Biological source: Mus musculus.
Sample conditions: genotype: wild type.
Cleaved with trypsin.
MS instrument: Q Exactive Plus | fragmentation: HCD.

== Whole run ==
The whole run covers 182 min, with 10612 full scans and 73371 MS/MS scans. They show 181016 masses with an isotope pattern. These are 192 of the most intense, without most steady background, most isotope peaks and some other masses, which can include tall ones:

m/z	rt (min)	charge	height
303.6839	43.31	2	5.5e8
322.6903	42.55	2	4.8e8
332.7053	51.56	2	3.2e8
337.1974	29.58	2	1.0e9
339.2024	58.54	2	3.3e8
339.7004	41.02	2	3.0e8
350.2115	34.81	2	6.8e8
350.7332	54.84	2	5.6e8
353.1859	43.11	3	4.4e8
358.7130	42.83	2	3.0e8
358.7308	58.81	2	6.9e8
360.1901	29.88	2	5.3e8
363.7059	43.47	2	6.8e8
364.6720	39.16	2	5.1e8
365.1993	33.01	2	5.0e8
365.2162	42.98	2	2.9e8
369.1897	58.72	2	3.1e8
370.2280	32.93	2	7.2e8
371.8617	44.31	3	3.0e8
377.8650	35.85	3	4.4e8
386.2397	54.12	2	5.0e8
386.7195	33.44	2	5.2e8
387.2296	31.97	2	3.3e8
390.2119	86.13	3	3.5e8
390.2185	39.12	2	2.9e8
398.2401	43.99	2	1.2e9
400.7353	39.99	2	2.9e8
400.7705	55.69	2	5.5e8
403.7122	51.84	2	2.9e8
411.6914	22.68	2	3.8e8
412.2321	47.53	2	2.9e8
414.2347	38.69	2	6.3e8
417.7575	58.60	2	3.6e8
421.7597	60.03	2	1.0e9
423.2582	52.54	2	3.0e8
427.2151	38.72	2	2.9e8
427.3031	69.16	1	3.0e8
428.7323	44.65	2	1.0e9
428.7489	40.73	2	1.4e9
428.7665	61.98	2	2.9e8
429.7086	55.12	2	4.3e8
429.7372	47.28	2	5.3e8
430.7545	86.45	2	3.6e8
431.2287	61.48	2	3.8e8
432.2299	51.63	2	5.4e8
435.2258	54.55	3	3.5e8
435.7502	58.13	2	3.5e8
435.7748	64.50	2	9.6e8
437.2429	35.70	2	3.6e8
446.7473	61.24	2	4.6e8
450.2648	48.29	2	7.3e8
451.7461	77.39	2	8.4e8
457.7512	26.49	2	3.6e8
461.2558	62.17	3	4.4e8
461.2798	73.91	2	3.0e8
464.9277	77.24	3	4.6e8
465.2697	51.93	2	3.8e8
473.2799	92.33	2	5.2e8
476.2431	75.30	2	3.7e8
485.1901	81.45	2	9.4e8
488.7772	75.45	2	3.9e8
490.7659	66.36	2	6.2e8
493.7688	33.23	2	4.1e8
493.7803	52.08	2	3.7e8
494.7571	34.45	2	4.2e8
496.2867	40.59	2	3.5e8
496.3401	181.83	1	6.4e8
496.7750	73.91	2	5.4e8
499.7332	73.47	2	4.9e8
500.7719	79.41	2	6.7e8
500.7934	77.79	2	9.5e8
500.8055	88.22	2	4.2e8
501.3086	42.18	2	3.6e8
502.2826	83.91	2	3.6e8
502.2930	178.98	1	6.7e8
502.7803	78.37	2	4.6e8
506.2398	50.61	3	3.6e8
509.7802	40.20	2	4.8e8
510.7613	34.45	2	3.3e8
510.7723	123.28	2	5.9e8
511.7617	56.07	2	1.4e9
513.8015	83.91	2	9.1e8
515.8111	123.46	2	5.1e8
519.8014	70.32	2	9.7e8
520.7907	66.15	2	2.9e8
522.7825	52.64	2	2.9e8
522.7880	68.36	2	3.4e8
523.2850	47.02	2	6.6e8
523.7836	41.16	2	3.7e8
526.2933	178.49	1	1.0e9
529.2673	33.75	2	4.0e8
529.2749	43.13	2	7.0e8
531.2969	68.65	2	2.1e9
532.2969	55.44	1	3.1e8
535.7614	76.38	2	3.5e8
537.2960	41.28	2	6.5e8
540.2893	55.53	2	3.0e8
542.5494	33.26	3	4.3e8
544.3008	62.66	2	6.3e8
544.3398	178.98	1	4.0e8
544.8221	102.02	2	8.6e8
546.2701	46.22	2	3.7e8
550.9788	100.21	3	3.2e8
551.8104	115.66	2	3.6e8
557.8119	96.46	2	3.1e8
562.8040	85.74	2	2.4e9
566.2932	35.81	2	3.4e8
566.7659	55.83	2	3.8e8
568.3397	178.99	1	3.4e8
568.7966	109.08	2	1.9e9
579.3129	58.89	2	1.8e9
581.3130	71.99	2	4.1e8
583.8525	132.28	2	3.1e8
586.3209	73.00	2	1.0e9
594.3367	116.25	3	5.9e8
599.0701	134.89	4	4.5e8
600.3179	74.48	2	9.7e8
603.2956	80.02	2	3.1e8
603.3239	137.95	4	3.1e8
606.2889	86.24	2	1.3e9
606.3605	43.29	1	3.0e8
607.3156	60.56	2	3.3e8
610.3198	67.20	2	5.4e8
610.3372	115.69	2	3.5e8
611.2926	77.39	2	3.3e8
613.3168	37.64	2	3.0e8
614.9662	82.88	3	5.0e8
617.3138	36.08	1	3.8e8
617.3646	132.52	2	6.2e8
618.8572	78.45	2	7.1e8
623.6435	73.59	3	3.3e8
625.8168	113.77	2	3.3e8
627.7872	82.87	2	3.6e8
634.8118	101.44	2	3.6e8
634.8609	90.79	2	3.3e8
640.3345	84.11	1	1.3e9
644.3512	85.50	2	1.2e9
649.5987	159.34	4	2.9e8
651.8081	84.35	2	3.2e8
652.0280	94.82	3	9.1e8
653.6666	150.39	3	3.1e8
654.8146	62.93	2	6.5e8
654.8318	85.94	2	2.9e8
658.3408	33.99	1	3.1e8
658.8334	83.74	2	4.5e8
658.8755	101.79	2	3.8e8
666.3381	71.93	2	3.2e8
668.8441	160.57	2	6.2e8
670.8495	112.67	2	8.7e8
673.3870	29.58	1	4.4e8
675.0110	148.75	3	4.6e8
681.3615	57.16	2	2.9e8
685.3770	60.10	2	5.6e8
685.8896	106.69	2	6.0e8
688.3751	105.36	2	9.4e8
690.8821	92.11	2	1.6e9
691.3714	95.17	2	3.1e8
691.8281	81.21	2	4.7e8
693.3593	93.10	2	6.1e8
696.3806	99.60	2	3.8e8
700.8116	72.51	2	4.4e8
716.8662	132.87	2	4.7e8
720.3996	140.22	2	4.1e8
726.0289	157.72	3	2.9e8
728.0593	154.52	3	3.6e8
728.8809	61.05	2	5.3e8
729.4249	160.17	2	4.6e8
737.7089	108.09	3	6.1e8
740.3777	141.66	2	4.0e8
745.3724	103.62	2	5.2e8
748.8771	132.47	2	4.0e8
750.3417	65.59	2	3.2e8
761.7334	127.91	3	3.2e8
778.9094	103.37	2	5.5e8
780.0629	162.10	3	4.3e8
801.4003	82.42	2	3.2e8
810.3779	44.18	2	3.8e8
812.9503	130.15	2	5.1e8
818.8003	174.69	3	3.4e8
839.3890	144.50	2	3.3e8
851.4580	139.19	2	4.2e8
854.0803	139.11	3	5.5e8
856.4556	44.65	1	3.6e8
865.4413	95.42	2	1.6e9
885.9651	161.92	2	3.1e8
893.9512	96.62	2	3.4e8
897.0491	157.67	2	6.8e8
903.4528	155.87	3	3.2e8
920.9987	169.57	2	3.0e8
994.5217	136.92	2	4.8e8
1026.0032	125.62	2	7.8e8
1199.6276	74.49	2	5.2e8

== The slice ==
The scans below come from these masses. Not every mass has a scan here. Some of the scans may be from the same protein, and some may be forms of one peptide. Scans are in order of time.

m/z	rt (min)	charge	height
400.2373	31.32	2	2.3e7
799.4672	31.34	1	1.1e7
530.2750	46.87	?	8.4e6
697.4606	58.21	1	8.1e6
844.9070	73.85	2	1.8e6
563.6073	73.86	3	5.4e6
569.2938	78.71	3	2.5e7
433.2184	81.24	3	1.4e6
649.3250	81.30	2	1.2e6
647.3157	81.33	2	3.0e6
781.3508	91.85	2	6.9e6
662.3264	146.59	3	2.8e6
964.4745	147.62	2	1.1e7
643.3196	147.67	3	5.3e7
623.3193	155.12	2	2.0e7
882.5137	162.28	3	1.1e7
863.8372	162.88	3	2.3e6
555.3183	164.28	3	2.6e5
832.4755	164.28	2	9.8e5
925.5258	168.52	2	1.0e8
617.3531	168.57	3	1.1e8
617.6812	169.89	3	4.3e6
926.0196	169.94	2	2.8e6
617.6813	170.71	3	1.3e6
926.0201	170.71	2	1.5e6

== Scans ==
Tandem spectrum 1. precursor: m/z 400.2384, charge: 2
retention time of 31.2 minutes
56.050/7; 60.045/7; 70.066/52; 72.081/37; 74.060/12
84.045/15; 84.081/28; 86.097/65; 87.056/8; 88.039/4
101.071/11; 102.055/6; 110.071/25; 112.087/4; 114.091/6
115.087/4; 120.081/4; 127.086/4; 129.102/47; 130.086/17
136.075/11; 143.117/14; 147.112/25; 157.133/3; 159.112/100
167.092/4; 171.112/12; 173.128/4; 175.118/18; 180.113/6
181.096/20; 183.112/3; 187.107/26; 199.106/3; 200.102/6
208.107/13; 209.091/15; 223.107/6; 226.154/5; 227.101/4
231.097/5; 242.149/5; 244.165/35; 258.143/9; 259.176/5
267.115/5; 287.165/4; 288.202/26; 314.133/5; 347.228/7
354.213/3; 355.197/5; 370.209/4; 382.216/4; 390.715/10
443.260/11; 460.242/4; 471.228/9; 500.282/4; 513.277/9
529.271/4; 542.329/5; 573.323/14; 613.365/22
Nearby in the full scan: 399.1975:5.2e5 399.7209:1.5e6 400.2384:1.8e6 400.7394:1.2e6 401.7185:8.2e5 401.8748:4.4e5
Ion assignments:
60.045 a1+
70.066 imm P
72.081 imm V
84.045 imm Q-NH3
84.081 imm K-NH3
101.071 imm Q
129.102 y1-H2O+
130.086 y1-NH3+
143.117 int(VA-CO)
147.112 y1+
159.112 a2+
171.112 int(VA)
187.107 b2+
200.102 int(AQ)
226.154 y2-H2O+
242.149 int(AVA)
244.165 y2+
258.143 b3+
354.213 y3-H2O+
355.197 y3-NH3+
370.209 int(AVAQ)
443.260 y4+
542.329 y5+
613.365 y6+
Proposed peptide: SVAVAQPK
Confidence: 0.99
Alternative assignments: -

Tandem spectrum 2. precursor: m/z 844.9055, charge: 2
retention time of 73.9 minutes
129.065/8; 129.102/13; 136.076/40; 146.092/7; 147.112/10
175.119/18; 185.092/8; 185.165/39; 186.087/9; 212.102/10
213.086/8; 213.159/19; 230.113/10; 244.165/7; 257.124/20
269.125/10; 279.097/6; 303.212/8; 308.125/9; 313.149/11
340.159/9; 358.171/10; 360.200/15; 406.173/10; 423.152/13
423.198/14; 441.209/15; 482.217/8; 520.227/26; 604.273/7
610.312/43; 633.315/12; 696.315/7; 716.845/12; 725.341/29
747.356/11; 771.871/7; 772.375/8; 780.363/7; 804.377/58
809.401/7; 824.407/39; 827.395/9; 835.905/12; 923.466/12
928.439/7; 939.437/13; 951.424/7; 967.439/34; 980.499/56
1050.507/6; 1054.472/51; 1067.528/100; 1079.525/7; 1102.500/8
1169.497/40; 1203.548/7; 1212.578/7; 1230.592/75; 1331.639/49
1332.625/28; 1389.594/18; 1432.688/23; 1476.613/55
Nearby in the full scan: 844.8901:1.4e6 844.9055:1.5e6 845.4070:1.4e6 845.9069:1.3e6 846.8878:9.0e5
Ion assignments:
129.065 b2+
129.102 y1-H2O+
136.076 imm Y
147.112 y1+
186.087 int(GQ)
212.102 int(QT-H2O)
230.113 int(QT)
257.124 b3+
303.212 y2+
308.125 int(YSG)
340.159 b4-H2O+
358.171 b4+
441.209 b5-H2O+
604.273 b6-H2O+
610.312 y4+
716.845 y12++
725.341 y5+
771.871 y13-H2O++
772.375 y13-H2O++ iso1
824.407 y6+
835.905 parent-H2O++
923.466 y7+
980.499 y8+
1050.507 y9-NH3+
1067.528 y9+
1212.578 y10-H2O+
1230.592 y10+
1331.639 y11+
1432.688 y12+
Proposed peptide: AGQTTYSGVVDC[Carbamidomethyl]FRK
Confidence: 0.99
Alternative assignments: -
Likely also present: LVSGYDSYGNIC[Carbamidomethyl]GQR (2+, m/z 844.89): y1+ 175.119, b2+ 213.159, y3+ 360.200, y4+ 520.227, y5+ 633.315, y6+ 747.356, y7+ 804.377, y8+ 967.439, y9+ 1054.472, y10+ 1169.497, y13+ 1476.613

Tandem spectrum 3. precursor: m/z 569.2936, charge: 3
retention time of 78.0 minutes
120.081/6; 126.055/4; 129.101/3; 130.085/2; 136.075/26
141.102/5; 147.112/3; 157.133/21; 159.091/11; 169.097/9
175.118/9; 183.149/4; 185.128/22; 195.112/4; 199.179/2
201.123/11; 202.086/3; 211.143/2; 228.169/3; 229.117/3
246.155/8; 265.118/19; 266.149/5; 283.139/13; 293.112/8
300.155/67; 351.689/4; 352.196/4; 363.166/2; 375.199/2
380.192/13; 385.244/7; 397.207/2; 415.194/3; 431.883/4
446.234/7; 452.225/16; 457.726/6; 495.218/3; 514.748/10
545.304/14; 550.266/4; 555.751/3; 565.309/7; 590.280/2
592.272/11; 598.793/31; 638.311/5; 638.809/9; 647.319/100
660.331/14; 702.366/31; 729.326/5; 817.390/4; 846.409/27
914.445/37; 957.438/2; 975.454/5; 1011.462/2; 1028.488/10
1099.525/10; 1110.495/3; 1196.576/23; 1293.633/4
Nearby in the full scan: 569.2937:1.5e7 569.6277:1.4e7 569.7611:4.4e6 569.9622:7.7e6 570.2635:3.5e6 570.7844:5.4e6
Ion assignments:
136.075 imm Y
141.102 int(PA-CO)
157.133 a2+
169.097 int(PA)
175.118 y1+
183.149 int(LP-CO)
185.128 b2+
195.112 int(PP)
201.123 int(DL-CO)
211.143 int(LP)
229.117 int(DL)
266.149 int(PPA)
283.139 int(PAN)
300.155 b3+
351.689 y6++
380.192 int(PPAN)
397.207 int(ADLP)
452.225 y4+
457.726 y8++
495.218 int(PANPD)
514.748 y9++
550.266 y10++
565.309 y5+
590.280 y11-NH3++
592.272 int(PPANPD)
598.793 y11++
638.311 y12-H2O++
638.809 y12-NH3++
647.319 y12++
702.366 y6+
817.390 y7+
914.445 y8+
1011.462 y9-NH3+
1028.488 y9+
1099.525 y10+
1196.576 y11+
1293.633 y12+
Proposed peptide: IADLPPANPDHIGGYR
Confidence: 0.99
Alternative assignments: -

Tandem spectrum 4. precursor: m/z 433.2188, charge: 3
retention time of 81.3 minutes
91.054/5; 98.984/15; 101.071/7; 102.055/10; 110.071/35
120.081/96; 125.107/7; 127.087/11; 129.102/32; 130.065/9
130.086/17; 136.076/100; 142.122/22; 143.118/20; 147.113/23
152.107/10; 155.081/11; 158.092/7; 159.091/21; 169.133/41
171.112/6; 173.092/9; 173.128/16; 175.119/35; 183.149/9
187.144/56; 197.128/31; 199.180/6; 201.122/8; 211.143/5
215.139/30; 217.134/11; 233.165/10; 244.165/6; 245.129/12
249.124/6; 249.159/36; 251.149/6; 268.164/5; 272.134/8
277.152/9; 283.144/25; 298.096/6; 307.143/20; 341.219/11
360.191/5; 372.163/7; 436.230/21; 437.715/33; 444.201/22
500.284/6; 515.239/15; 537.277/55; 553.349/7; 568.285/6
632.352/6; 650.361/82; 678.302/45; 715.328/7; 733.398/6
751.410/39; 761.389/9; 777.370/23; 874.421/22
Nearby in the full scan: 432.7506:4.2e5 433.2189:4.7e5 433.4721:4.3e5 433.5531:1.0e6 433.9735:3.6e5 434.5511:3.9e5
Ion assignments:
110.071 imm H
120.081 imm F
129.102 y1-H2O+
130.086 y1-NH3+
136.076 imm Y
147.113 y1+
249.159 a2+
277.152 b2+
307.143 y2+
360.191 int(PVY)
437.715 y7++
444.201 y3+
515.239 y4+
568.285 int(PVYAH)
678.302 y5+
777.370 y6+
874.421 y7+
Proposed peptide: IYFPVYAHC[Carbamidomethyl]K
Confidence: 0.99
Alternative assignments: -

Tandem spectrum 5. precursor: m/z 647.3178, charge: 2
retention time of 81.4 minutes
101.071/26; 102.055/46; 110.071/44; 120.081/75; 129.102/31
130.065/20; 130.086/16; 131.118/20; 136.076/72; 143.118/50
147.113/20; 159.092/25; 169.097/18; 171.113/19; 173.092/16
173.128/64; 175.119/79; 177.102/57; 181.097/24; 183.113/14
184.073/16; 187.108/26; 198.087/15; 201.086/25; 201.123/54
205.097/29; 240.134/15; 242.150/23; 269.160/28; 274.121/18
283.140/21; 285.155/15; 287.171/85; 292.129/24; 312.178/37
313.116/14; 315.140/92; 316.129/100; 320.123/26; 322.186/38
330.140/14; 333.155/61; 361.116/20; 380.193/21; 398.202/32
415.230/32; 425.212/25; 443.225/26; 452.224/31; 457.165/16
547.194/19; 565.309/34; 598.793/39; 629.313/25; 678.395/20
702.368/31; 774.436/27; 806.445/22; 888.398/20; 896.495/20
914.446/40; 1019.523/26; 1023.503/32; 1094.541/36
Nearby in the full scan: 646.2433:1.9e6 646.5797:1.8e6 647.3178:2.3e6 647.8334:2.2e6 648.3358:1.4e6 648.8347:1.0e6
Against scan 3, this peptide measures about 412.24 Da lighter. Recurring here: scan 3's y1+, y4+, y5+, y6+, y8+ and y11++.
Ion assignments:
110.071 imm H
136.076 imm Y
175.119 y1+
177.102 b2-H2O+
283.140 int(PAN)
380.193 b4+
452.224 y4+
565.309 y5+
598.793 y11++
702.368 y6+
914.446 y8+
Proposed peptide: PPANPDHIGGYR
Confidence: 0.99
Alternative assignments: -

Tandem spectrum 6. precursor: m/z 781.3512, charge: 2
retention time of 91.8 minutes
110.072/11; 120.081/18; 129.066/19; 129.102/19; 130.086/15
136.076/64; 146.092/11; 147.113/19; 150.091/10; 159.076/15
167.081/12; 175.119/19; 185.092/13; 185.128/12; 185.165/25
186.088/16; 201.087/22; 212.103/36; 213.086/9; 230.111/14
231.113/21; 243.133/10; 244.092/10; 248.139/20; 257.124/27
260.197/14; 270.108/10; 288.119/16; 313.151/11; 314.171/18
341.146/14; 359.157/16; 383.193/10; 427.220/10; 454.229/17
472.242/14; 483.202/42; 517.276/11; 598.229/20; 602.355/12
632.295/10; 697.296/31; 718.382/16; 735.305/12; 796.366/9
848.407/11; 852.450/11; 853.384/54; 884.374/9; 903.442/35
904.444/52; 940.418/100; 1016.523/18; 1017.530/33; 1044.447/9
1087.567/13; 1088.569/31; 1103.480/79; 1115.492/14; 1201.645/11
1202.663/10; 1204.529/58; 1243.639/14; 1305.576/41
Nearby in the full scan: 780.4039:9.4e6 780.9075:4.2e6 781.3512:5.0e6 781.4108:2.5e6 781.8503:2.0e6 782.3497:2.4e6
Ion assignments: no assignments
Proposed peptide: no reliable match

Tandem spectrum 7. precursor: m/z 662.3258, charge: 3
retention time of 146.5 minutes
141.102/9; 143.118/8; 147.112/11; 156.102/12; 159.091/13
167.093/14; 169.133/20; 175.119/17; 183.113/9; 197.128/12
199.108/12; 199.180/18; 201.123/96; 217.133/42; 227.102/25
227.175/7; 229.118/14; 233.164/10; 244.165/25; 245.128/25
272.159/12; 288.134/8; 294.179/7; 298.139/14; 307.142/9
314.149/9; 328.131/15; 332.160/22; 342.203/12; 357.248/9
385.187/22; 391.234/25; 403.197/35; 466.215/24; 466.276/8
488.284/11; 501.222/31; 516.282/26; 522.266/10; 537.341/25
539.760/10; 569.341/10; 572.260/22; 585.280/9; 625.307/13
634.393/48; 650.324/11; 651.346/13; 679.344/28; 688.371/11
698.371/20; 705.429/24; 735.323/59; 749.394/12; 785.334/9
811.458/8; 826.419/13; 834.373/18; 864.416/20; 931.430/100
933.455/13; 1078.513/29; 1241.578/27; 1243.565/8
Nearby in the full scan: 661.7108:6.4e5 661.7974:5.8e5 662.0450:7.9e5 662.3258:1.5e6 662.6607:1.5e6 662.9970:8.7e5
Ion assignments:
147.112 y1+
201.123 a2+
229.118 b2+
272.159 int(SAI)
307.142 y2+
314.149 int(PFS-H2O)
332.160 int(PFS)
403.197 int(PFSA)
501.222 y3+
516.282 int(PFSAI)
539.760 y8++
572.260 y4+
625.307 int(PVYAH[Carbamidomethyl])
679.344 int(PFSAIY)
735.323 y5+
785.334 int(PVYAH[Carbamidomethyl]C[Carbamidomethyl])
1078.513 y8+
1241.578 y9+
Proposed peptide: DIPFSAIYFPVYAH[Carbamidomethyl]C[Carbamidomethyl]K
Confidence: 0.90
Alternative assignments: -

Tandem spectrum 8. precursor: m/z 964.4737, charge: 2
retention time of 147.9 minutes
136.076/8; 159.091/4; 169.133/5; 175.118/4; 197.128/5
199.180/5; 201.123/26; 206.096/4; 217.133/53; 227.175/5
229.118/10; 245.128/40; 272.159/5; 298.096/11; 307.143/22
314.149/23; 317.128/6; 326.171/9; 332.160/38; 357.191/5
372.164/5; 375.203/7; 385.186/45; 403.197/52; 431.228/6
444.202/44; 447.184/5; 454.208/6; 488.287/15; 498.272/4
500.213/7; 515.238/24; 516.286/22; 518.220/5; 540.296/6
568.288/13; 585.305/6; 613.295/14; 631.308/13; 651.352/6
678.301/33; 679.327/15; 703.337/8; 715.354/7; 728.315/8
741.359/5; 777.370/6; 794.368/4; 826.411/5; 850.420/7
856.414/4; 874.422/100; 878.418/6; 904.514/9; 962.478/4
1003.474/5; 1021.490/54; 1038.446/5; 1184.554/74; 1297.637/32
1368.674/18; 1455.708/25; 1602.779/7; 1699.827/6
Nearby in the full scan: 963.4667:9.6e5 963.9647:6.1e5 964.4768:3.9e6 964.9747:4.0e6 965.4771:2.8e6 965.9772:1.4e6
Against scan 7, this peptide measures about 57.02 Da lighter. The peaks in common include scan 7's b2+ and y2+. Shifted by that mass: scan 7's y3+ to 444.202, y4+ to 515.238, y5+ to 678.301, y8+ to 1021.490, y9+ to 1184.554.
Ion assignments:
136.076 imm Y
169.133 int(PV-CO)
197.128 int(PV)
201.123 a2+
217.133 int(PF-CO)
229.118 b2+
245.128 int(PF)
272.159 int(SAI)
298.096 int(HC[Carbamidomethyl])
307.143 y2+
314.149 int(PFS-H2O)
326.171 b3+
332.160 int(PFS)
372.164 int(YAH)
403.197 int(PFSA)
431.228 int(PVYA)
444.202 y3+
515.238 y4+
568.288 int(PVYAH)
613.295 b6-H2O+
631.308 b6+
678.301 y5+
728.315 int(PVYAHC[Carbamidomethyl])
777.370 y6+
850.420 y14++
874.422 y7+
1021.490 y8+
1184.554 y9+
1297.637 y10+
1368.674 y11+
1455.708 y12+
1602.779 y13+
1699.827 y14+
Proposed peptide: DIPFSAIYFPVYAHC[Carbamidomethyl]K
Confidence: 0.99
Alternative assignments: -

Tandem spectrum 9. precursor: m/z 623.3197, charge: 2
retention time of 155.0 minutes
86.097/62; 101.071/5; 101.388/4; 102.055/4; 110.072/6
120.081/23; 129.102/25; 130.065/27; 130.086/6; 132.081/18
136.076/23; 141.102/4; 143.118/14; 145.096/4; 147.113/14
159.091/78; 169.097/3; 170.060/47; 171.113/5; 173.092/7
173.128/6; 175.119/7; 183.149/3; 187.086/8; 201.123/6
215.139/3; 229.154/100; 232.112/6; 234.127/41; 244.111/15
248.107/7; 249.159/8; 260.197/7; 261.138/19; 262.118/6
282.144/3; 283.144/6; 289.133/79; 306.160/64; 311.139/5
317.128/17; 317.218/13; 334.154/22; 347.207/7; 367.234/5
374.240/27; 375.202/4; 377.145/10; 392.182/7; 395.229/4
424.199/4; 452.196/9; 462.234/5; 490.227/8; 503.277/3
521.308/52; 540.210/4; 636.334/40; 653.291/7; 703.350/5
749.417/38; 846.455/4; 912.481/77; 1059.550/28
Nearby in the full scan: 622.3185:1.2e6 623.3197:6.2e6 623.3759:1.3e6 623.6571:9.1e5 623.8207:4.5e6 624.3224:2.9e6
Ion assignments:
86.097 imm L/I
120.081 imm F
129.102 y1-H2O+
130.086 y1-NH3+
136.076 imm Y
143.118 int(GL-CO)
147.113 y1+
159.091 imm W
171.113 int(GL)
260.197 y2+
262.118 int(FGG)
283.144 int(FY-CO)
306.160 a2+
311.139 int(FY)
317.218 y3+
334.154 b2+
374.240 y4+
375.202 int(FGGL)
377.145 int(DFGG)
392.182 int(YID)
521.308 y5+
636.334 y6+
749.417 y7+
912.481 y8+
1059.550 y9+
Proposed peptide: WFYIDFGGLK
Confidence: 0.99
Alternative assignments: -

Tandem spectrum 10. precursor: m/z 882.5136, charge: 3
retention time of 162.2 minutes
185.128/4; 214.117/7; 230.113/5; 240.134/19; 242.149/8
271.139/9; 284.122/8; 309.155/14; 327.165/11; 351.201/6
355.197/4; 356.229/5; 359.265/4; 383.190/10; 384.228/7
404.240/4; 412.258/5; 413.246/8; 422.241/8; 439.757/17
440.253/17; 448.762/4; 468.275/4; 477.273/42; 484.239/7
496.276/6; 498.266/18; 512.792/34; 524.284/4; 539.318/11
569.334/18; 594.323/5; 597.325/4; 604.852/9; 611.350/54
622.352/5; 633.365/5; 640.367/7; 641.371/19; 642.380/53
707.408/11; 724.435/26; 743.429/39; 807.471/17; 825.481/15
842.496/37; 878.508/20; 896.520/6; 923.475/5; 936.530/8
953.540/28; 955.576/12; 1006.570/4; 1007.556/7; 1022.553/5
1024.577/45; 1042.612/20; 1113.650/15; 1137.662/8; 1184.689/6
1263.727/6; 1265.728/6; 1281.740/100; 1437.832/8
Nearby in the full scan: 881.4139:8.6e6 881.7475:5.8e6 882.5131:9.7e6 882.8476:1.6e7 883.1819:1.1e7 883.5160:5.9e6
Ion assignments:
185.128 int(AL)
214.117 b2+
230.113 int(TAG)
240.134 int(PAA)
242.149 int(GAL)
271.139 b3+
284.122 int(PAD)
327.165 int(PAAS)
356.229 a4+
359.265 y3+
383.190 int(PADV)
384.228 b4+
496.276 int(PADVI)
498.266 b5+
539.318 int(PAASLV)
594.323 b6-NH3+
611.350 b6+
641.371 y13++
642.380 y6+
707.408 b7-NH3+
724.435 b7+
743.429 y7+
807.471 b8-H2O+
825.481 b8+
842.496 y8+
878.508 b9-H2O+
896.520 b9+
953.540 b10+
955.576 y9+
1006.570 b11-H2O+
1007.556 b11-NH3+
1024.577 b11+
1042.612 y10+
1113.650 y11+
1137.662 b12+
1184.689 y12+
1263.727 y13-H2O+
1265.728 b14+
1281.740 y13+
1437.832 y15+
Proposed peptide: [Carbamidomethyl]-VGGINLLTAGALAGVPAASLVTPADVIK
Confidence: 0.35
Alternative assignments: -

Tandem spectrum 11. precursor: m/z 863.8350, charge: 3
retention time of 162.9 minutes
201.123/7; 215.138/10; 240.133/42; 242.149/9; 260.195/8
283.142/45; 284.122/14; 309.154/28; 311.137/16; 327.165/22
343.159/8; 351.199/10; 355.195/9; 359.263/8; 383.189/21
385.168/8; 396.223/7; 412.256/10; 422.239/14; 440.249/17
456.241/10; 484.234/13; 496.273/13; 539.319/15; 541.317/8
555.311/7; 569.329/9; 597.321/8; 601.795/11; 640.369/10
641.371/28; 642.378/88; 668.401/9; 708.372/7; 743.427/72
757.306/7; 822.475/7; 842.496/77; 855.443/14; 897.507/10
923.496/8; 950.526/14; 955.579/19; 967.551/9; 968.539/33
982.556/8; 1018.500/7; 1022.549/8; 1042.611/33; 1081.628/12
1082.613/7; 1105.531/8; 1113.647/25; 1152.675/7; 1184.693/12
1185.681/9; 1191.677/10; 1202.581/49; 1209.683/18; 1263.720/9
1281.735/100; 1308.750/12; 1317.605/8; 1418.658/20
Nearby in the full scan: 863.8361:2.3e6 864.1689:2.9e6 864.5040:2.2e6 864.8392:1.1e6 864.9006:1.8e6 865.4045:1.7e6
Ion assignments:
201.123 int(SL)
215.138 int(LT)
240.133 int(PAA)
242.149 int(GAL)
260.195 y2+
284.122 int(PAD)
327.165 int(PAAS)
343.159 int(GGIN[Deamidated])
359.263 y3+
383.189 int(PADV)
385.168 int(TPAD)
440.249 int(PAASL)
496.273 int(PADVI)
539.319 int(PAASLV)
555.311 b6+
641.371 y13++
642.378 y6+
668.401 b7+
743.427 y7+
822.475 b9-H2O+
842.496 y8+
897.507 b10+
950.526 b11-H2O+
955.579 y9+
968.539 b11+
1042.611 y10+
1081.628 b12+
1113.647 y11+
1184.693 y12+
1191.677 b14-H2O+
1209.683 b14+
1263.720 y13-H2O+
1281.735 y13+
1308.750 b15+
Proposed peptide: VGGIN[Deamidated]LLTAGALAGVPAASLVTPADVIK
Confidence: 0.90
Alternative assignments: -

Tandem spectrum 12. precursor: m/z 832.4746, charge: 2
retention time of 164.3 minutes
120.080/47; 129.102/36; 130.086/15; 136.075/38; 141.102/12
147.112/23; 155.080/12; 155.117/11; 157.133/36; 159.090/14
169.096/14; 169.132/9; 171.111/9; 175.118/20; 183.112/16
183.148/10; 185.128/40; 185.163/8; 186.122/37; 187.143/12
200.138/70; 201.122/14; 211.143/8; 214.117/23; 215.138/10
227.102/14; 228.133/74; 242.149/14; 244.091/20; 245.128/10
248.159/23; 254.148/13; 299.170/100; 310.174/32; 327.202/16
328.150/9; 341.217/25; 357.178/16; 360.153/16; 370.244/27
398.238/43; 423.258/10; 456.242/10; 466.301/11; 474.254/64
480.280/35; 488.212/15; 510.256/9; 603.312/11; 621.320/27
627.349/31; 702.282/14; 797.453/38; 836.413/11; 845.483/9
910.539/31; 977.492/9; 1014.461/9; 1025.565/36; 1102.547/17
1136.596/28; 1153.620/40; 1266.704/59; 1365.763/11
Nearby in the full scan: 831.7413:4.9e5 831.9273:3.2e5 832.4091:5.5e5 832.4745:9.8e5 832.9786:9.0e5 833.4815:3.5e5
Ion assignments:
120.080 imm F
129.102 y1-H2O+
130.086 y1-NH3+
136.075 imm Y
147.112 y1+
157.133 a2+
171.111 int(LG)
185.128 b2+
186.122 int(NV-CO)
200.138 int(LN-CO)
214.117 int(NV)
228.133 int(LN)
242.149 int(LQ)
244.091 int(QD)
299.170 b3+
310.174 y2+
327.202 int(LNV)
341.217 int(VLQ)
357.178 int(LQD)
370.244 a4+
398.238 b4+
423.258 y3+
456.242 int(VLQD)
480.280 y4+
627.349 y5+
797.453 y7+
910.539 y8+
1025.565 y9+
1136.596 y10-NH3+
1153.620 y10+
1266.704 y11+
1365.763 y12+
Proposed peptide: ALNVLQDLGLFGLYK
Confidence: 0.99
Alternative assignments: -

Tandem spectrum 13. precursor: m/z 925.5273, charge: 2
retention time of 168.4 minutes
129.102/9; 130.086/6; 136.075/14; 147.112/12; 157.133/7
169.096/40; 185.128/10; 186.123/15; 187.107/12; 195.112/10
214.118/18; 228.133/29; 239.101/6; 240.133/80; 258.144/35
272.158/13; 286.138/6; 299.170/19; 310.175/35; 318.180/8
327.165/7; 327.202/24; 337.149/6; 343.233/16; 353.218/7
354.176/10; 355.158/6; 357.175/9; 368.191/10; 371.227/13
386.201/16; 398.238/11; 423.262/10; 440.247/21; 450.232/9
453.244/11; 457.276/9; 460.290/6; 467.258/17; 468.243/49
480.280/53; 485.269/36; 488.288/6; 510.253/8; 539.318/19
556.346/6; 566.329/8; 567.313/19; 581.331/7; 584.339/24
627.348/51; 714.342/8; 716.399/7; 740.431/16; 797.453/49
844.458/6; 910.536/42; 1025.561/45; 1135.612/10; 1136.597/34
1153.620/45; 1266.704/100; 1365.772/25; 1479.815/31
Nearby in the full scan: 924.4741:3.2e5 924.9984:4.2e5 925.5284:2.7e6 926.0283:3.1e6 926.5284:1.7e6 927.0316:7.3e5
Relative to scan 12, this peptide measures about 186.11 Da heavier. Recurring here: scan 12's y4+, y5+, y7+, y8+, y9+, y10+, y11+ and y12+. Moved by the same mass: scan 12's b2+ to 371.227 (b4+ here), b3+ to 485.269 (b5+ here), b4+ to 584.339 (b6+ here).
Ion assignments:
129.102 y1-H2O+
130.086 y1-NH3+
136.075 imm Y
147.112 y1+
157.133 int(AL-CO)
169.096 b2-H2O+
185.128 int(AL)
186.123 int(NV-CO)
187.107 b2+
214.118 int(NV)
228.133 int(LN)
240.133 b3-H2O+
258.144 b3+
272.158 int(SAL)
286.138 int(DLG)
299.170 int(ALN)
310.175 y2+
318.180 int(GLF)
327.202 int(LNV)
343.233 a4+
353.218 b4-H2O+
357.175 int(LQD)
371.227 b4+
386.201 int(SALN)
398.238 int(ALNV)
423.262 y3+
457.276 a5+
467.258 b5-H2O+
468.243 b5-NH3+
480.280 y4+
485.269 b5+
556.346 a6+
566.329 b6-H2O+
567.313 b6-NH3+
584.339 b6+
627.348 y5+
740.431 y6+
797.453 y7+
910.536 y8+
1025.561 y9+
1135.612 y10-H2O+
1136.597 y10-NH3+
1153.620 y10+
1266.704 y11+
1365.772 y12+
1479.815 y13+
Proposed peptide: VSALNVLQDLGLFGLYK
Confidence: 0.99
Alternative assignments: -

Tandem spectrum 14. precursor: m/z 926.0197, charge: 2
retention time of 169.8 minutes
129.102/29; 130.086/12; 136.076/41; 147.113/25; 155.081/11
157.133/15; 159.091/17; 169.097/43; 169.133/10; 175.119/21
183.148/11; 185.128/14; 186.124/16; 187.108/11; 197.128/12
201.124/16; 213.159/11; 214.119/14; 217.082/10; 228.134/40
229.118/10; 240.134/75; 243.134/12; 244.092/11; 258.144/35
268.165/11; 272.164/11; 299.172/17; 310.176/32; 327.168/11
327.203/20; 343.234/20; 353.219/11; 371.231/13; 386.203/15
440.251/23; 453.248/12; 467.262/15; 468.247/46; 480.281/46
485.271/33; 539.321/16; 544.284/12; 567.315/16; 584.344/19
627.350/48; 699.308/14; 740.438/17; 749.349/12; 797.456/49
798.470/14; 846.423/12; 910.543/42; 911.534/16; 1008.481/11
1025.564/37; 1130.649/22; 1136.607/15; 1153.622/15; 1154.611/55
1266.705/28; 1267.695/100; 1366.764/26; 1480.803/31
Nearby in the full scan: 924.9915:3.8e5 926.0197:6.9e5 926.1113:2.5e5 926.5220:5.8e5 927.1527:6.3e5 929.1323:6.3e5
Relative to scan 13, this peptide measures about 0.98 Da heavier. The peaks in common include scan 13's y1+, y2+, y4+, y5+, y6+, y7+, y8+ and y9+. Moved by the same mass: scan 13's y10+ to 1154.611, y11+ to 1267.695, y12+ to 1366.764, y13+ to 1480.803.
Ion assignments:
129.102 y1-H2O+
130.086 y1-NH3+
136.076 imm Y
147.113 y1+
157.133 int(AL-CO)
169.097 b2-H2O+
185.128 int(AL)
186.124 int(NV-CO)
187.108 b2+
201.124 int(DL-CO)
213.159 int(VL)
214.119 int(NV)
228.134 int(LN)
229.118 int(DL)
240.134 b3-H2O+
243.134 int(LQ[Deamidated])
258.144 b3+
299.172 int(ALN)
310.176 y2+
327.203 int(LNV)
343.234 a4+
353.219 b4-H2O+
371.231 b4+
386.203 int(SALN)
467.262 b5-H2O+
468.247 b5-NH3+
480.281 y4+
485.271 b5+
567.315 b6-NH3+
584.344 b6+
627.350 y5+
740.438 y6+
797.456 y7+
910.543 y8+
1025.564 y9+
1136.607 y10-H2O+
1154.611 y10+
1267.695 y11+
1366.764 y12+
1480.803 y13+
Proposed peptide: VSALNVLQ[Deamidated]DLGLFGLYK
Confidence: 0.98
Alternative assignments: -

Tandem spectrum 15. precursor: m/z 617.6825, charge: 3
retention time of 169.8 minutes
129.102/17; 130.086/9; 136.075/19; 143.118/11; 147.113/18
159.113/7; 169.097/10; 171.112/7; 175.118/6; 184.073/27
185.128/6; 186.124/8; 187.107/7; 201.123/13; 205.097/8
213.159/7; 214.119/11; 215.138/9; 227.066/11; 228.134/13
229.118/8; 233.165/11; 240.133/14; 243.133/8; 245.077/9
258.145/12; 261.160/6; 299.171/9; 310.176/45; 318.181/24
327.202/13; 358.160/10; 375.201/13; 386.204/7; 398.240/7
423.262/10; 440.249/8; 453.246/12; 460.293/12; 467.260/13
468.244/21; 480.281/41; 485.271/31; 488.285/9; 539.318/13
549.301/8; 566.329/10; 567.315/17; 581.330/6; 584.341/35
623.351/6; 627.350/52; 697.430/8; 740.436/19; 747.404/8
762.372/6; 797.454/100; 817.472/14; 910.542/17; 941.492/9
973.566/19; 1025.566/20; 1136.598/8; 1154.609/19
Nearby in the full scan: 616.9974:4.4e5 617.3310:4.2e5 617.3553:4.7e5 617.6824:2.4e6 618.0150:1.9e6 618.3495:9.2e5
The same neutral mass as scan 14, at another charge and at about the same time. Recurring here: that scan's y2+, y4+, y5+, y6+, y7+, y8+, y9+ and y10+.
Ion assignments:
129.102 y1-H2O+
130.086 y1-NH3+
136.075 imm Y
143.118 int(LG-CO)
147.113 y1+
159.113 a2+
169.097 b2-H2O+
171.112 int(LG)
185.128 int(AL)
186.124 int(NV-CO)
187.107 b2+
201.123 int(DL-CO)
205.097 int(FG)
213.159 int(VL)
214.119 int(NV)
215.138 int(LQ[Deamidated]-CO)
228.134 int(LN)
229.118 int(DL)
233.165 int(LF-CO)
240.133 b3-H2O+
243.133 int(LQ[Deamidated])
245.077 int(Q[Deamidated]D)
258.145 b3+
261.160 int(LF)
299.171 int(ALN)
310.176 y2+
318.181 int(GLF)
327.202 int(LNV)
358.160 int(LQ[Deamidated]D)
375.201 int(GLFG)
386.204 int(SALN)
398.240 int(ALNV)
423.262 y3+
467.260 b5-H2O+
468.244 b5-NH3+
480.281 y4+
485.271 b5+
566.329 b6-H2O+
567.315 b6-NH3+
584.341 b6+
627.350 y5+
697.430 b7+
740.436 y6+
797.454 y7+
910.542 y8+
941.492 b9+
1025.566 y9+
1136.598 y10-H2O+
1154.609 y10+
Proposed peptide: VSALNVLQ[Deamidated]DLGLFGLYK
Confidence: 0.95
Alternative assignments: -

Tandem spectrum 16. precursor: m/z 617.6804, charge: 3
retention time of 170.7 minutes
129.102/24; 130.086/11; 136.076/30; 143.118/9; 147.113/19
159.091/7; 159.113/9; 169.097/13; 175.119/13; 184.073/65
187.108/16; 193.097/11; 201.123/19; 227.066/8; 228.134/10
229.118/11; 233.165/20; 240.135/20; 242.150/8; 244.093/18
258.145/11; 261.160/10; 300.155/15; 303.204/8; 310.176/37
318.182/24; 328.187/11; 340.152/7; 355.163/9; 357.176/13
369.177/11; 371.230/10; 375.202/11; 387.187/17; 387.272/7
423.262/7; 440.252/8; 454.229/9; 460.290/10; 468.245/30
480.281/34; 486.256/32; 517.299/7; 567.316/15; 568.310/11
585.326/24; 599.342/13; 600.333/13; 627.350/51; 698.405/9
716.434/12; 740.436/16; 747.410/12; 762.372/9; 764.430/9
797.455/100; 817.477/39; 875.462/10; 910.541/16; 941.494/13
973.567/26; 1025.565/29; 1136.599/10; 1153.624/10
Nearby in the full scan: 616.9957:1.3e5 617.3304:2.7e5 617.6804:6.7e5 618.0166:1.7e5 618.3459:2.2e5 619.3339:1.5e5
The same neutral mass as scan 14, in a different charge state. A modification may sit on another residue here, which would move the fragments between the two sites. Recurring here: scan 14's y1+, y2+, y4+, y5+, y6+, y7+, y8+ and y9+.
Ion assignments:
129.102 y1-H2O+
130.086 y1-NH3+
136.076 imm Y
147.113 y1+
159.113 a2+
169.097 b2-H2O+
187.108 b2+
201.123 int(LN[Deamidated]-CO)
229.118 int(LN[Deamidated])
233.165 int(LF-CO)
240.135 b3-H2O+
242.150 int(LQ)
244.093 int(QD)
258.145 b3+
261.160 int(LF)
300.155 int(ALN[Deamidated])
310.176 y2+
318.182 int(GLF)
328.187 int(LN[Deamidated]V)
357.176 int(LQD)
371.230 b4+
375.202 int(GLFG)
387.187 int(SALN[Deamidated])
423.262 y3+
468.245 b5-H2O+
480.281 y4+
486.256 b5+
567.316 b6-H2O+
568.310 y10-H2O++
585.326 b6+
627.350 y5+
698.405 b7+
740.436 y6+
797.455 y7+
910.541 y8+
941.494 b9+
1025.565 y9+
1136.599 y10-NH3+
1153.624 y10+
Proposed peptide: VSALN[Deamidated]VLQDLGLFGLYK
Confidence: 0.99
Alternative assignments: -

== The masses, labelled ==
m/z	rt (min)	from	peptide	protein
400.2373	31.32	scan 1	SVAVAQPK	Slc25a12
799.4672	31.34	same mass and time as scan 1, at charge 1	SVAVAQPK	Slc25a12
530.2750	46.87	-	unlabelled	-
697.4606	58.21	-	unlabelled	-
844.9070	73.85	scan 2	AGQTTYSGVVDC[Carbamidomethyl]FRK	Slc25a12
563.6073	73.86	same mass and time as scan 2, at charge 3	AGQTTYSGVVDC[Carbamidomethyl]FRK	Slc25a12
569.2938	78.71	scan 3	IADLPPANPDHIGGYR	Slc25a12
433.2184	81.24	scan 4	IYFPVYAHC[Carbamidomethyl]K	Slc25a12
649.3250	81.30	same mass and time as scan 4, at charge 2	IYFPVYAHC[Carbamidomethyl]K	Slc25a12
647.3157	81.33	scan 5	PPANPDHIGGYR	Slc25a12
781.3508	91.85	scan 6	unlabelled	-
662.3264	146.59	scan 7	DIPFSAIYFPVYAH[Carbamidomethyl]C[Carbamidomethyl]K	Slc25a12
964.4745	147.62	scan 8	DIPFSAIYFPVYAHC[Carbamidomethyl]K	Slc25a12
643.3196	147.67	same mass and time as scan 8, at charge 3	DIPFSAIYFPVYAHC[Carbamidomethyl]K	Slc25a12
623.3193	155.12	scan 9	WFYIDFGGLK	Slc25a12
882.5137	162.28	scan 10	[Carbamidomethyl]-VGGINLLTAGALAGVPAASLVTPADVIK (only a guess)	Slc25a12, if the peptide is right
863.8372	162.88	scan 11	VGGIN[Deamidated]LLTAGALAGVPAASLVTPADVIK	Slc25a12
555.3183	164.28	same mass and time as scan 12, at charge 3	ALNVLQDLGLFGLYK	Slc25a12
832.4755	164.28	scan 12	ALNVLQDLGLFGLYK	Slc25a12
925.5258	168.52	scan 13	VSALNVLQDLGLFGLYK	Slc25a12
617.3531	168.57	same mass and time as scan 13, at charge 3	VSALNVLQDLGLFGLYK	Slc25a12
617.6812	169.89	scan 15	VSALNVLQ[Deamidated]DLGLFGLYK	Slc25a12
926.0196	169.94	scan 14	VSALNVLQ[Deamidated]DLGLFGLYK	Slc25a12
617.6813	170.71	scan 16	VSALN[Deamidated]VLQDLGLFGLYK	Slc25a12
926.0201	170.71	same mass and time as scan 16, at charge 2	VSALN[Deamidated]VLQDLGLFGLYK	Slc25a12

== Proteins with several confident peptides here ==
- Scans 1, 2, 3, 4, 5, 7, 8, 9, 11, 12, 13, 14, 15 and 16: 10 peptides of Electrogenic aspartate/glutamate antiporter SLC25A12, mitochondrial (Slc25a12, Q8BH59). These scans cover residues 466-482, 491-506, 516-543, 552-566, 604-613, 625-640 and 664-671 of its 677 residues. Scan 10 may belong here too.